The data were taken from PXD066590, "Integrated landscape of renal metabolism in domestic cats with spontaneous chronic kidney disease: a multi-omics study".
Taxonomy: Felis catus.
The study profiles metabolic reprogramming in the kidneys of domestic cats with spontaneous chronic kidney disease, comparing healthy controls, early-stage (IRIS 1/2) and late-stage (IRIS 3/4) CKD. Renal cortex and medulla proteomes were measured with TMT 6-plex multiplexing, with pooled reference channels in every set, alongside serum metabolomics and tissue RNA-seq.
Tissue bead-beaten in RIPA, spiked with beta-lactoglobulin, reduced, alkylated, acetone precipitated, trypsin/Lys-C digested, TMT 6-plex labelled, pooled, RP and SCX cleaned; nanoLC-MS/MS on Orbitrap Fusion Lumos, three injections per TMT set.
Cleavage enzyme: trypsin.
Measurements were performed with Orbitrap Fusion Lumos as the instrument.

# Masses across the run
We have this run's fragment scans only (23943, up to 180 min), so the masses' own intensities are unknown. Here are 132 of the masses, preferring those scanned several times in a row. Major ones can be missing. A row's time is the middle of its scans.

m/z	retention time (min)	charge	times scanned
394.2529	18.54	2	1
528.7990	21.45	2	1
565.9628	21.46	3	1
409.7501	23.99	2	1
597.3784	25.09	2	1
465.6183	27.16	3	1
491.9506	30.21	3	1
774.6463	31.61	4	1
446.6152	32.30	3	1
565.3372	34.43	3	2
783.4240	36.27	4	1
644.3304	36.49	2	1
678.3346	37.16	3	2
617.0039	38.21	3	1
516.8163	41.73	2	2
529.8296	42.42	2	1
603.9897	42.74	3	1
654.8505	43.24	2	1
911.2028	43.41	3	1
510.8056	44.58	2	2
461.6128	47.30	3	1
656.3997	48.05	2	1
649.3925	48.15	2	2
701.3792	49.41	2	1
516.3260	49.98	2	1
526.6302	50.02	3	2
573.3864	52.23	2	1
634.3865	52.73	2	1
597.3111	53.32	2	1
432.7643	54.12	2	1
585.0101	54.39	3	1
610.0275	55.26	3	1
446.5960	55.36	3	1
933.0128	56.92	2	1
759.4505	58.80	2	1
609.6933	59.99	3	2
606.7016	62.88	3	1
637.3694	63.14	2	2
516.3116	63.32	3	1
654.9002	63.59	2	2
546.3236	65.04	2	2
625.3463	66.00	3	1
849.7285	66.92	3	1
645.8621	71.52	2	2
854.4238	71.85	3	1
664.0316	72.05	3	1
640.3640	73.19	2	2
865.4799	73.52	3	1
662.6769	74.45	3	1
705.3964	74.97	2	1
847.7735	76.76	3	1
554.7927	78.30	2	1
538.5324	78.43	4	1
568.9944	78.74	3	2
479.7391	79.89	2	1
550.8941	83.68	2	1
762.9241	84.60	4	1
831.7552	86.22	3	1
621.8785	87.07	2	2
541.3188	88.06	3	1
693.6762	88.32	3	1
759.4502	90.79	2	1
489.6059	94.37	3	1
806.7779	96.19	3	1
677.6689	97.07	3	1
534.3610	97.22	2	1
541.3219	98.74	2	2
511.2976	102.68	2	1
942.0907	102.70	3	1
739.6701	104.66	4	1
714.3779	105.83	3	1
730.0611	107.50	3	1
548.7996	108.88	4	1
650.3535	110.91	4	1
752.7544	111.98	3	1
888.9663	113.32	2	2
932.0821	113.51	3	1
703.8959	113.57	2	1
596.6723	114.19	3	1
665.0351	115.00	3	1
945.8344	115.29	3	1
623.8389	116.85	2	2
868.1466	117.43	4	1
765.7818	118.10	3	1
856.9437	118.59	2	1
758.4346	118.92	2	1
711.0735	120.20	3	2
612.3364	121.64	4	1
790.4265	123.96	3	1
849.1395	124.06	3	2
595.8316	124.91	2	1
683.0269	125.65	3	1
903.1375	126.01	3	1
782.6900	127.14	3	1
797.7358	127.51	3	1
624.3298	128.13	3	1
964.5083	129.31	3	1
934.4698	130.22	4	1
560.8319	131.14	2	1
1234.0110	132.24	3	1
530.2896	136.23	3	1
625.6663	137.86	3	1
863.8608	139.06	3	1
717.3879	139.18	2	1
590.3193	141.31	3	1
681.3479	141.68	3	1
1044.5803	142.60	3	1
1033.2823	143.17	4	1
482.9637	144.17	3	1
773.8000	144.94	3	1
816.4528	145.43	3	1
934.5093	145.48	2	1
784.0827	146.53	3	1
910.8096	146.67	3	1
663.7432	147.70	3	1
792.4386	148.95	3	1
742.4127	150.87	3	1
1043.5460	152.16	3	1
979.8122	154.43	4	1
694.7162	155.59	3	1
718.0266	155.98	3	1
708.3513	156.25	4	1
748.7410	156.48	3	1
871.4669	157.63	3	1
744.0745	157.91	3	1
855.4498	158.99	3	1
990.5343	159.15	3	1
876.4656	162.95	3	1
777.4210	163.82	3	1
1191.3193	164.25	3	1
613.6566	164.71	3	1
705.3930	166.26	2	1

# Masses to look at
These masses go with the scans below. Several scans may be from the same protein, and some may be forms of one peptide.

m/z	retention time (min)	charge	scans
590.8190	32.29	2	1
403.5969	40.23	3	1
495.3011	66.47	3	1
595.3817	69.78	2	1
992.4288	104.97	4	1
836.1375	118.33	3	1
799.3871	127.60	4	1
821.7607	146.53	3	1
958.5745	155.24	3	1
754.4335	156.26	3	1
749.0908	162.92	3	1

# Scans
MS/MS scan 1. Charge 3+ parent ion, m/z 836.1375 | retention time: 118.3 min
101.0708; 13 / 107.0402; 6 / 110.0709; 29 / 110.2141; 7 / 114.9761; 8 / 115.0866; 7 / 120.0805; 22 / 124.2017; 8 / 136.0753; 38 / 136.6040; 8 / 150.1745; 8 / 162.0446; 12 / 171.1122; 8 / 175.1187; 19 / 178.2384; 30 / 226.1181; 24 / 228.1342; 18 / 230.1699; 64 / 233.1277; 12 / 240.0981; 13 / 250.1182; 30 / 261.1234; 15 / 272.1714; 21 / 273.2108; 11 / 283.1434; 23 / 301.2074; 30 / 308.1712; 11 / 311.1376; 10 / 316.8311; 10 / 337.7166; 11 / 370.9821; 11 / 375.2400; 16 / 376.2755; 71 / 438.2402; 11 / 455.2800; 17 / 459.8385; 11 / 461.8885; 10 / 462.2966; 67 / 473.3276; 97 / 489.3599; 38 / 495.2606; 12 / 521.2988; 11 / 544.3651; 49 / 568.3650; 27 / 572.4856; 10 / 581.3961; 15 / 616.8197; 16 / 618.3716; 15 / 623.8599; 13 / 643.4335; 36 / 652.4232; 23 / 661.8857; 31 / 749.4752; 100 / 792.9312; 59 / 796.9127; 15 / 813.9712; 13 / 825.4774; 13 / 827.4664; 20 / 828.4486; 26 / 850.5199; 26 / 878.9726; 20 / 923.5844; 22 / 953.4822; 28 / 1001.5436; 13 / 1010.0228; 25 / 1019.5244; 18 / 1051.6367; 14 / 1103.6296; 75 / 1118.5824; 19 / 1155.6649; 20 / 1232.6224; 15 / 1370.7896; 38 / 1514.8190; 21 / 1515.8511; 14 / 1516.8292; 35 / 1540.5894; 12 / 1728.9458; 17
Labelled peaks: y1 +K[TMT6plex] = 376.2755, y2 +P = 473.3276, y3 +A = 544.3651, y4 +V = 643.4335, b10 = 1019.5244, b11 +V = 1118.5824, b12++ +N = 616.8197, b3-H2O = 226.1181, imm(Q) = 101.0708, imm(H) = 110.0709, imm(Y) = 136.0753, cleaved tag = 230.1699
Candidate peptides: {"ATAPQLHSNVVNYVQQIVAPK[TMT6plex]": "good"}
From: Peptidase M1 leukotriene A4 hydrolase/aminopeptidase C-terminal domain-containing protein (RNPEP, A0ABI7YND1)
Another precursor seems to contribute: [TMT6plex]-VIRPLDQPSSFDATPYIK[TMT6plex]/3 at m/z 835.81, with y2 = 489.3599, y3 = 652.4232, y4 = 749.4752, y5 = 850.5199, b6 = 923.5844, b7 = 1051.6367

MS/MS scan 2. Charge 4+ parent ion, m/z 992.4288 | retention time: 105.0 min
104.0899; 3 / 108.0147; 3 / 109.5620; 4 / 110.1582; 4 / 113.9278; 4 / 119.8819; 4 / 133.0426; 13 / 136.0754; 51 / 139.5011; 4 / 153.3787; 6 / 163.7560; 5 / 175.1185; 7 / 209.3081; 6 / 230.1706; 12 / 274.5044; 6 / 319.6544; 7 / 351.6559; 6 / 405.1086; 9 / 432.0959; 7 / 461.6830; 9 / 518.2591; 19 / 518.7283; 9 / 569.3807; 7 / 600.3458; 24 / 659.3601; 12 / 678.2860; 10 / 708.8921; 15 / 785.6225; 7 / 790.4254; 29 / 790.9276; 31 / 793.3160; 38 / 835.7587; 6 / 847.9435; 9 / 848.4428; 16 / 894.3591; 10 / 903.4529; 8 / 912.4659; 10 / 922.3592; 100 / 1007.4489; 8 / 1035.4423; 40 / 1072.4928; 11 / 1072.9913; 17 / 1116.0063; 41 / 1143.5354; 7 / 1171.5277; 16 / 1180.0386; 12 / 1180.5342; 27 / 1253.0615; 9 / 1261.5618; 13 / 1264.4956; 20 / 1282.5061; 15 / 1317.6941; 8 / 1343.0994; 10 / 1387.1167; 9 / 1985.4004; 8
Labelled peaks: y1 +R = 175.1185, y5 = 600.3458, y9++ = 659.3601, y10++ +V = 708.8921, y11++ +Y = 790.4254, y12++ +D = 847.9435, y13++ +E = 912.4659, y15++ +C[Carbamidomethyl]C[Carbamidomethyl] = 1072.4928, y16++ +S = 1116.0063, y17++ +Q = 1180.0386, y18++ +Y = 1261.5618, y19++ +Y = 1343.0994, b2 +[TMT6plex]-C[Carbamidomethyl]Q = 518.2591, b3 +C[Carbamidomethyl] = 678.2860, b4 +D = 793.3160, b5 +E = 922.3592, b6 +L = 1035.4423, b8 +C[Carbamidomethyl]S = 1282.5061, y13-H2O++ = 903.4529, y17-NH3++ = 1171.5277, y18-NH3++ = 1253.0615, b8-H2O = 1264.4956, a5 = 894.3591, a6 = 1007.4489, int(C[Carbamidomethyl]DE) = 405.1086, imm(C(cam)) = 133.0426, imm(Y) = 136.0754, cleaved tag = 230.1706, y11++ isotope = 790.9276, y12++ isotope = 848.4428, y15++ isotope = 1072.9913, y17++ isotope = 1180.5342
Candidate peptides: {"[TMT6plex]-C[Carbamidomethyl]QC[Carbamidomethyl]DELC[Carbamidomethyl]SYYQSC[Carbamidomethyl]C[Carbamidomethyl]EDYVAEC[Carbamidomethyl]K[TMT6plex]PQVTR": "firm"}
From: SMB domain-containing protein (VTN, A0ABI8A335)

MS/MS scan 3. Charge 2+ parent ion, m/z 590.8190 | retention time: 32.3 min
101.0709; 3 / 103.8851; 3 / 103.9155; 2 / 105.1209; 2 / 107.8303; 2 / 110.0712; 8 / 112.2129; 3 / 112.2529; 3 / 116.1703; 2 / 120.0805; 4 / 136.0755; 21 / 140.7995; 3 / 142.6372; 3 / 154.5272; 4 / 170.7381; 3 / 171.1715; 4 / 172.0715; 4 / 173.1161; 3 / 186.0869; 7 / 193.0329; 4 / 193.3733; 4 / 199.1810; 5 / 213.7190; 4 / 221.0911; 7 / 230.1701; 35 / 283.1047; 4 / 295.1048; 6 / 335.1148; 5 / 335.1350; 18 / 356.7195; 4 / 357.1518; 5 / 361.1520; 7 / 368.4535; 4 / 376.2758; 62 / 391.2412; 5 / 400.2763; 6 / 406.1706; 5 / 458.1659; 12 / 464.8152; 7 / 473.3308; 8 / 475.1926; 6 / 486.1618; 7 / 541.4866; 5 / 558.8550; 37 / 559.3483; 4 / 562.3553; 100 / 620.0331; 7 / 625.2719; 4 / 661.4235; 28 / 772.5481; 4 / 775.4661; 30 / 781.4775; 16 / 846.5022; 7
Labelled peaks: y1 +K[TMT6plex] = 376.2758, y2 +W = 562.3553, y3 +V = 661.4235, y4 +N = 775.4661, y5 +A = 846.5022, b2 +YG = 221.0911, b3 +N = 335.1350, b4 +A = 406.1706, int(GN) = 172.0715, int(NA) = 186.0869, int(GNAN) = 357.1518, imm(Y) = 136.0755, cleaved tag = 230.1701
Candidate peptides: {"YGNANVWK[TMT6plex]": "firm"}
From: Serine/threonine-protein phosphatase (PPP2CA, A0ABI7Y092)

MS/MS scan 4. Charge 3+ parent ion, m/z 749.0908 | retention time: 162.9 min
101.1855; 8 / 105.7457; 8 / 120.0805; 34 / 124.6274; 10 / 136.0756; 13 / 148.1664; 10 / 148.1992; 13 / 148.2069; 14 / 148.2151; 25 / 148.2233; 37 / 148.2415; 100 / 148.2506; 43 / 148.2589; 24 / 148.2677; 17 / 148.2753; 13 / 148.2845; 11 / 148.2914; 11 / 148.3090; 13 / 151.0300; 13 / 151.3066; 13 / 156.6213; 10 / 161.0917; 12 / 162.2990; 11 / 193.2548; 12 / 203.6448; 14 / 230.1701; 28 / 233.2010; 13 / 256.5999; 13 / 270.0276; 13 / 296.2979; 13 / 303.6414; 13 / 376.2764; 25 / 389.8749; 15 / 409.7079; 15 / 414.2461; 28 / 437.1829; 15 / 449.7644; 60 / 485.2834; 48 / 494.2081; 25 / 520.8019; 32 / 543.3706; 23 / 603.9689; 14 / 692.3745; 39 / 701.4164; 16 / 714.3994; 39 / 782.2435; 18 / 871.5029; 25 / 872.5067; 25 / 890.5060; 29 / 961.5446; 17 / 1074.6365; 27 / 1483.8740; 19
Labelled peaks: y6 = 692.3745, y8 +VV = 890.5060, y9 +A = 961.5446, y10 +I = 1074.6365, b6 = 714.3994, y8-H2O = 872.5067, imm(Y) = 136.0756, cleaved tag = 230.1701
Candidate peptides: {"[TMT6plex]-DAGAGLLAAAMIAVVPGYISR": "good"}
From: Dolichyl-diphosphooligosaccharide--protein glycosyltransferase subunit STT3A (STT3A, A0ABI7XW83)

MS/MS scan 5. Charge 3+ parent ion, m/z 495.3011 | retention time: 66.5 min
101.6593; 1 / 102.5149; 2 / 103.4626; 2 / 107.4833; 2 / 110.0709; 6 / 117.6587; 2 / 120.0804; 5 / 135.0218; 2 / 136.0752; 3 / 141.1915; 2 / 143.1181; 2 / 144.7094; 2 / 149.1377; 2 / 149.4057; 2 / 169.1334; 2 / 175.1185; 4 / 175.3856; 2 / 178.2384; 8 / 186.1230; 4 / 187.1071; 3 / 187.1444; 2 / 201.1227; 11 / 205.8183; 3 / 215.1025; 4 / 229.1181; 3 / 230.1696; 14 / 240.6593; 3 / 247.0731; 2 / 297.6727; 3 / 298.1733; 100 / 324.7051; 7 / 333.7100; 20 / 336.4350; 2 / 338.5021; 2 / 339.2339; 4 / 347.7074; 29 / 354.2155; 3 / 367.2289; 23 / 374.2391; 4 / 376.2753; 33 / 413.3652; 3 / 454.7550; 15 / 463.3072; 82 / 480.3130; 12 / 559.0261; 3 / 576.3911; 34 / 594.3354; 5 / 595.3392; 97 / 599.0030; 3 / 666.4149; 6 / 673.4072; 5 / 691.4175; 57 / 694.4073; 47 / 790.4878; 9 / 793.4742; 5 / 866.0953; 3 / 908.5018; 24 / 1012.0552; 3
Labelled peaks: y1 +K[TMT6plex] = 376.2753, y2 +S = 463.3072, y3 +L = 576.3911, y4 +D = 691.4175, y5 +V = 790.4878, b1 +[TMT6plex]-H = 367.2289, b2 +L = 480.3130, b2++ = 240.6593, b3 +D = 595.3392, b3++ = 298.1733, b4 +V = 694.4073, b4++ = 347.7074, b5 +V = 793.4742, b6 +D = 908.5018, b6++ = 454.7550, y4-H2O = 673.4072, a1 = 339.2339, a4 = 666.4149, int(DV-CO) = 187.1071, int(LS) = 201.1227, int(DV) = 215.1025, int(LD) = 229.1181, imm(H) = 110.0709, cleaved tag = 230.1696
Candidate peptides: {"[TMT6plex]-HLDVVDLSK[TMT6plex]": "firm"}
From: Leucine rich repeat containing 57 (LRRC57, A0ABI7XS16)

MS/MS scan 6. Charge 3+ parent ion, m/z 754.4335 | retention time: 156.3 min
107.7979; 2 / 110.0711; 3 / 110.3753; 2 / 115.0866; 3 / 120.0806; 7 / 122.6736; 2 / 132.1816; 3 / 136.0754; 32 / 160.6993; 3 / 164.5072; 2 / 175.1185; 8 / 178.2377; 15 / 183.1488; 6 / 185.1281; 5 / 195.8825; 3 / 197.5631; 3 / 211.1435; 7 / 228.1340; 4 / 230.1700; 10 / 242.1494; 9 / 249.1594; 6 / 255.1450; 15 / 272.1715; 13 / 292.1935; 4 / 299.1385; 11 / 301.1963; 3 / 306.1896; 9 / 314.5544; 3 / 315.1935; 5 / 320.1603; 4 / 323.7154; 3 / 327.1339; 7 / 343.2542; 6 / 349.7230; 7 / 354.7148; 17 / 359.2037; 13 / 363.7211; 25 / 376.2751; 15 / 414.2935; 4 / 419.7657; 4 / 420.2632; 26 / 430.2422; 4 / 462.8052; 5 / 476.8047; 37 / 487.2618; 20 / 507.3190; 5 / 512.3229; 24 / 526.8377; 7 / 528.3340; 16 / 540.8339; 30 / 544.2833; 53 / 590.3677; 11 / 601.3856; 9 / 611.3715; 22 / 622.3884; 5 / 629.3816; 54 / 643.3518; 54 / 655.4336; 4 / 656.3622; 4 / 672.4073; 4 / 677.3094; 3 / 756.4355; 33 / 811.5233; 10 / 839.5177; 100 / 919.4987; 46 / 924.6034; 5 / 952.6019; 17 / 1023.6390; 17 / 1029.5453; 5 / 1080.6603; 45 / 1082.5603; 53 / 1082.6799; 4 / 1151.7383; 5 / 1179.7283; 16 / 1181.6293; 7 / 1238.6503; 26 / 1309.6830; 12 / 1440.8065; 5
Labelled peaks: y1 +R = 175.1185, y2 +P = 272.1715, y3 +S = 359.2037, y4 +A = 430.2422, y5 +G = 487.2618, y6 +G = 544.2833, y7 +V = 643.3518, y8 +I = 756.4355, y9 +Y = 919.4987, y10 +Y = 1082.5603, y11 +V = 1181.6293, y12 +G = 1238.6503, y13 +A = 1309.6830, b1 +[TMT6plex]-L = 343.2542, b2 +A = 414.2935, b3 +N = 528.3340, b4 +T = 629.3816, b6 +PL = 839.5177, b7 +I = 952.6019, b8 +A = 1023.6390, b9 +G = 1080.6603, b10 +V = 1179.7283, y2-NH3 = 255.1450, b4-H2O = 611.3715, a4 = 601.3856, a6 = 811.5233, a7 = 924.6034, a10 = 1151.7383, int(PL-CO) = 183.1488, int(IA) = 185.1281, int(PL) = 211.1435, int(AGV) = 228.1340, int(IAG) = 242.1494, int(YY-CO) = 299.1385, int(GVY) = 320.1603, int(YY) = 327.1339, imm(Y) = 136.0754, cleaved tag = 230.1700
Candidate peptides: {"[TMT6plex]-LANTPLIAGVYYIVGGASPR": "firm"}
From: N-acylethanolamine-hydrolyzing acid amidase (NAAA, A0ABI7X3P4)

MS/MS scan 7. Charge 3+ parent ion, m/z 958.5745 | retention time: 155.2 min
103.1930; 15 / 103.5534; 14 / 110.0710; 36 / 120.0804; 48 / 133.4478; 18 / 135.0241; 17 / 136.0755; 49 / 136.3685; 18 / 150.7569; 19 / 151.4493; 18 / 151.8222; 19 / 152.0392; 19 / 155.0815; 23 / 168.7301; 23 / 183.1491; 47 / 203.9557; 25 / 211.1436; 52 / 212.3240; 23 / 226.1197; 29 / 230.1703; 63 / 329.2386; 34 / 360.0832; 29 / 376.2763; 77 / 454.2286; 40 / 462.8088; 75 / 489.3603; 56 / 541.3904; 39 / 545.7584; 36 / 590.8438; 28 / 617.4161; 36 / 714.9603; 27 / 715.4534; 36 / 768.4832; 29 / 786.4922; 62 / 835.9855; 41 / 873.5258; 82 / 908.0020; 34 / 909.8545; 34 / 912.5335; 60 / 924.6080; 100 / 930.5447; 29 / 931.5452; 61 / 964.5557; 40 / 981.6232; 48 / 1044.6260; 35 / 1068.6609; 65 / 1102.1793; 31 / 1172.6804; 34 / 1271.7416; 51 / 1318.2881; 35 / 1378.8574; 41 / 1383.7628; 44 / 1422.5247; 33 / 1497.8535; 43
Labelled peaks: y1 +K[TMT6plex] = 376.2763, y2 +L = 489.3603, y3 +Q = 617.4161, y6 +PPL = 924.6080, y6++ = 462.8088, y7 +G = 981.6232, y8 +S = 1068.6609, y18++ = 1044.6260, b1 +[TMT6plex]-V = 329.2386, b3 +VL = 541.3904, b5 +SS = 715.4534, b6 +A = 786.4922, b7 +S = 873.5258, b8 +G = 930.5447, b12 = 1383.7628, b6-H2O = 768.4832, b8-H2O = 912.5335, int(GP) = 155.0815, int(LP-CO) = 183.1491, int(LP) = 211.1436, int(PQ) = 226.1197, int(PQLD) = 454.2286, cleaved tag = 230.1703
Candidate peptides: {"[TMT6plex]-VVLSSASGPQLDLPLVSGPPLQLK[TMT6plex]": "firm"}
From: Sex hormone-binding globulin (SHBG, A0ABI8A7Z9)

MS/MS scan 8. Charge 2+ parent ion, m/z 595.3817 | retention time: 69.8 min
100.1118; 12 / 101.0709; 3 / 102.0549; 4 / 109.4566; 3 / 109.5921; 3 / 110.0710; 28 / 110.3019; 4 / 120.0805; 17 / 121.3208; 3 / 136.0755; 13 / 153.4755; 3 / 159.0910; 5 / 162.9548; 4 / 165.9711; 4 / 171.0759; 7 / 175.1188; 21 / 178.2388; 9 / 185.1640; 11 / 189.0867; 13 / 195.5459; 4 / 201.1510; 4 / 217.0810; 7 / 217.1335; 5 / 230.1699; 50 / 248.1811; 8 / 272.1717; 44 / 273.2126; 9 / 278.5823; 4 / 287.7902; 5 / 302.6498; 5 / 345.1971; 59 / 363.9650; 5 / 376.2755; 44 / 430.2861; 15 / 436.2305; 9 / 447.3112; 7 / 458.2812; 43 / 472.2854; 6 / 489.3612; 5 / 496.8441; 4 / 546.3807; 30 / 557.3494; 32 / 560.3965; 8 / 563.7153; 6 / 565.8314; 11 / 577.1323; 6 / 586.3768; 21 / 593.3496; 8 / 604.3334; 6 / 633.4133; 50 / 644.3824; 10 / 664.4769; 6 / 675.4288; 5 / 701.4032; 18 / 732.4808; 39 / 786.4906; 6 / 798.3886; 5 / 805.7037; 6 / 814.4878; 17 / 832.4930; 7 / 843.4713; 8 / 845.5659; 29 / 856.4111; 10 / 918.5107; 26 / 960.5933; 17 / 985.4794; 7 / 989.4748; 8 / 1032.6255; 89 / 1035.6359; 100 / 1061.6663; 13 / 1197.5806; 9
Labelled peaks: y1 +K[TMT6plex] = 376.2755, y2 +L = 489.3612, y3 +G = 546.3807, y4 +S = 633.4133, y5 +V = 732.4808, y6 +I = 845.5659, b1 +[TMT6plex]-D = 345.1971, b2 +I = 458.2812, b3 +V = 557.3494, b4 +S = 644.3824, b5 +G = 701.4032, b6 +L = 814.4878, a2 = 430.2861, a6 = 786.4906, p-H2O++ = 586.3768, cleaved tag = 230.1699
Candidate peptides: {"[TMT6plex]-DIVSGLK[TMT6plex]": "firm"}
From: Rho GDP dissociation inhibitor beta (ARHGDIB, A0ABI7ZW65)

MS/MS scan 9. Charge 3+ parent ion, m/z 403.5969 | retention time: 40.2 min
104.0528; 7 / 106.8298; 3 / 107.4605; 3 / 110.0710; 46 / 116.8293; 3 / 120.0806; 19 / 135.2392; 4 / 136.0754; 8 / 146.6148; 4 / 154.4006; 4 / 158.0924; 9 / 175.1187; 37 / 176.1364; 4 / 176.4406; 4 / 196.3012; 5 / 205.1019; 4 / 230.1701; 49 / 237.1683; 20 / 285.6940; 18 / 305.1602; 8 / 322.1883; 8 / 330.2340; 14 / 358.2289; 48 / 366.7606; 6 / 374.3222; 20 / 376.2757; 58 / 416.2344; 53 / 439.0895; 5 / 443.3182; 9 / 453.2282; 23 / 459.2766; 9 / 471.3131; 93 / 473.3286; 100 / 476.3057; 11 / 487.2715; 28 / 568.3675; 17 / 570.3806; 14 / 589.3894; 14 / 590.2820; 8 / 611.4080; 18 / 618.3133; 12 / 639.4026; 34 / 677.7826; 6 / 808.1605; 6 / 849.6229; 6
Labelled peaks: y1 +K[TMT6plex] = 376.2757, y2 +P = 473.3286, y2++ = 237.1683, y3 +P = 570.3806, y3++ = 285.6940, b2 +[TMT6plex]-IQ = 471.3131, b4 +AP = 639.4026, a2 = 443.3182, a4 = 611.4080, cleaved tag = 230.1701
Candidate peptides: {"[TMT6plex]-IQAPPPK[TMT6plex]": "fair", "[TMT6plex]-QIAPPPK[TMT6plex]": "speculative"}
Two adjacent residues could be the other way round.
From: BAT2 N-terminal domain-containing protein (PRRC2A, A0ABI7ZDB4), if the peptide is right

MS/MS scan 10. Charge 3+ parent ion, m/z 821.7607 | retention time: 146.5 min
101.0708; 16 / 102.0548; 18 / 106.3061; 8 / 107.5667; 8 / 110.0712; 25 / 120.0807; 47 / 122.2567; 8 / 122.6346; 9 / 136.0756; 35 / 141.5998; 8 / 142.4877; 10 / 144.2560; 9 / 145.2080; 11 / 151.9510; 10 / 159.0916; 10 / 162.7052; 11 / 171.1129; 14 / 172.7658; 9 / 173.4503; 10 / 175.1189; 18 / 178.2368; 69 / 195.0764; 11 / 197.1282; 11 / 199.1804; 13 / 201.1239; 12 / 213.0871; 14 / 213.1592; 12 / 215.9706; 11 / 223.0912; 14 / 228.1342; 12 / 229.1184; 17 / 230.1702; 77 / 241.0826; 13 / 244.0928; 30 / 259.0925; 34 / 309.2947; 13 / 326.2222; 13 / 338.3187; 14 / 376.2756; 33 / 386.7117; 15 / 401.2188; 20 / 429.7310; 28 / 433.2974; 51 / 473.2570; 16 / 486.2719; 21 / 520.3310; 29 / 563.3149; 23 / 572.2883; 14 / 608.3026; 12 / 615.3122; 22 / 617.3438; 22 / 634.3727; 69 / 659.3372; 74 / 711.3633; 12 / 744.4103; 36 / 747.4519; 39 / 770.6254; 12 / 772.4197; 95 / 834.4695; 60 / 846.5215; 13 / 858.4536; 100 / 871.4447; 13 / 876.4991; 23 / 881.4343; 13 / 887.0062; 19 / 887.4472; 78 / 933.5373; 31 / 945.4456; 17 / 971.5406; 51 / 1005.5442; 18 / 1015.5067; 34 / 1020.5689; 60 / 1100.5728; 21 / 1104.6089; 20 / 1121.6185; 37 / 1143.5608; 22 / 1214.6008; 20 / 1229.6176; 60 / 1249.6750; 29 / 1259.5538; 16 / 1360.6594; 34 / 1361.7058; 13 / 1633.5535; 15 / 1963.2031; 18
Labelled peaks: y1 +R = 175.1189, y5 = 563.3149, y8 +SAL = 834.4695, y9 +V = 933.5373, y10 +S = 1020.5689, y11 +T = 1121.6185, y12 +Q = 1249.6750, b2 +[TMT6plex]-EN = 473.2570, b3 +W = 659.3372, b4 +L = 772.4197, b5 +D = 887.4472, b6 +Q = 1015.5067, b7 +Q = 1143.5608, b8 +A = 1214.6008, imm(Q) = 101.0708, imm(E) = 102.0548, imm(W) = 159.0916, cleaved tag = 230.1702
Candidate peptides: {"[TMT6plex]-ENWLDQQAQTSVSALTSSLR": "firm"}
From: Sex hormone-binding globulin (SHBG, A0ABI8A7Z9)

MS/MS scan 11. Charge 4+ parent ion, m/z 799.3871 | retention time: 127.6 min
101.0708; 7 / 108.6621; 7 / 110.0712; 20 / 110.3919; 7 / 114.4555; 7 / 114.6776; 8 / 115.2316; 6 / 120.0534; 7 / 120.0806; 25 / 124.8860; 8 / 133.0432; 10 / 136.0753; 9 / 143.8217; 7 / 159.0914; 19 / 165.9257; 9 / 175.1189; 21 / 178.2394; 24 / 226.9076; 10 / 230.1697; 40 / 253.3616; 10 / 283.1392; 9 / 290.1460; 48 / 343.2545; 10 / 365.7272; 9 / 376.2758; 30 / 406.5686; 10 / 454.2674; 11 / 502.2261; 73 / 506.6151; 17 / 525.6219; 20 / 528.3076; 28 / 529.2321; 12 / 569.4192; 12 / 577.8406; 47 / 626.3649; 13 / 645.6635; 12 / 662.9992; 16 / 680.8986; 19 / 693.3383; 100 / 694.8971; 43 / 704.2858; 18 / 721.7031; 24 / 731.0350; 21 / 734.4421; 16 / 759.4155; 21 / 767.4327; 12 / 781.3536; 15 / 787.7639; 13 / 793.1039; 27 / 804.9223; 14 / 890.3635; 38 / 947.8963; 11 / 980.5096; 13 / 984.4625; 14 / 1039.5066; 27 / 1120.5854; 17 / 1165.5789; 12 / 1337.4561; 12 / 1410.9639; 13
Labelled peaks: y1 +R = 175.1189, y2 +D = 290.1460, y4 +PD = 502.2261, y6 +SD = 704.2858, y7 +W = 890.3635, b7++ = 528.3076, b8++ +V = 577.8406, b9++ +P = 626.3649, b10++ +H = 694.8971, b11++ +E = 759.4155, b11+++ = 506.6151, b12+++ +G = 525.6219, b16++ = 1039.5066, b16+++ = 693.3383, b17+++ +L = 731.0350, imm(Q) = 101.0708, imm(H) = 110.0712, imm(C(cam)) = 133.0432, imm(W) = 159.0914, cleaved tag = 230.1697
Candidate peptides: {"[TMT6plex]-ALDRLQEVPHEGPMC[Carbamidomethyl]DLLWSDPDDR at M+1": "firm"}
From: Serine/threonine-protein phosphatase (PPP2CA, A0ABI7Y092)

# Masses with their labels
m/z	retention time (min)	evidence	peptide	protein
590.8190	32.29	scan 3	YGNANVWK[TMT6plex]	PPP2CA
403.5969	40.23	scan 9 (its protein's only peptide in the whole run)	[TMT6plex]-IQAPPPK[TMT6plex] (uncertain)	PRRC2A, if the peptide is right (rests on one peptide)
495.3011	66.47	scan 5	[TMT6plex]-HLDVVDLSK[TMT6plex]	LRRC57
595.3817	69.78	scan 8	[TMT6plex]-DIVSGLK[TMT6plex]	ARHGDIB
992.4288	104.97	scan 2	[TMT6plex]-C[Carbamidomethyl]QC[Carbamidomethyl]DELC[Carbamidomethyl]SYYQSC[Carbamidomethyl]C[Carbamidomethyl]EDYVAEC[Carbamidomethyl]K[TMT6plex]PQVTR	VTN
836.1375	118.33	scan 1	ATAPQLHSNVVNYVQQIVAPK[TMT6plex]	RNPEP
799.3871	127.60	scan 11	[TMT6plex]-ALDRLQEVPHEGPMC[Carbamidomethyl]DLLWSDPDDR at M+1	PPP2CA
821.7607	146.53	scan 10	[TMT6plex]-ENWLDQQAQTSVSALTSSLR	SHBG
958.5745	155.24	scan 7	[TMT6plex]-VVLSSASGPQLDLPLVSGPPLQLK[TMT6plex]	SHBG
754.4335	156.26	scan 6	[TMT6plex]-LANTPLIAGVYYIVGGASPR	NAAA
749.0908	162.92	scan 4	[TMT6plex]-DAGAGLLAAAMIAVVPGYISR	STT3A

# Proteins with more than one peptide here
- Scans 3 and 11: 2 peptides of Serine/threonine-protein phosphatase (PPP2CA, A0ABI7Y092). These scans cover residues 137-144 and 182-206 of its 309 residues.
- Scans 7 and 10: 2 peptides of Sex hormone-binding globulin (SHBG, A0ABI8A7Z9). These scans cover residues 188-207 and 278-301 of its 394 residues.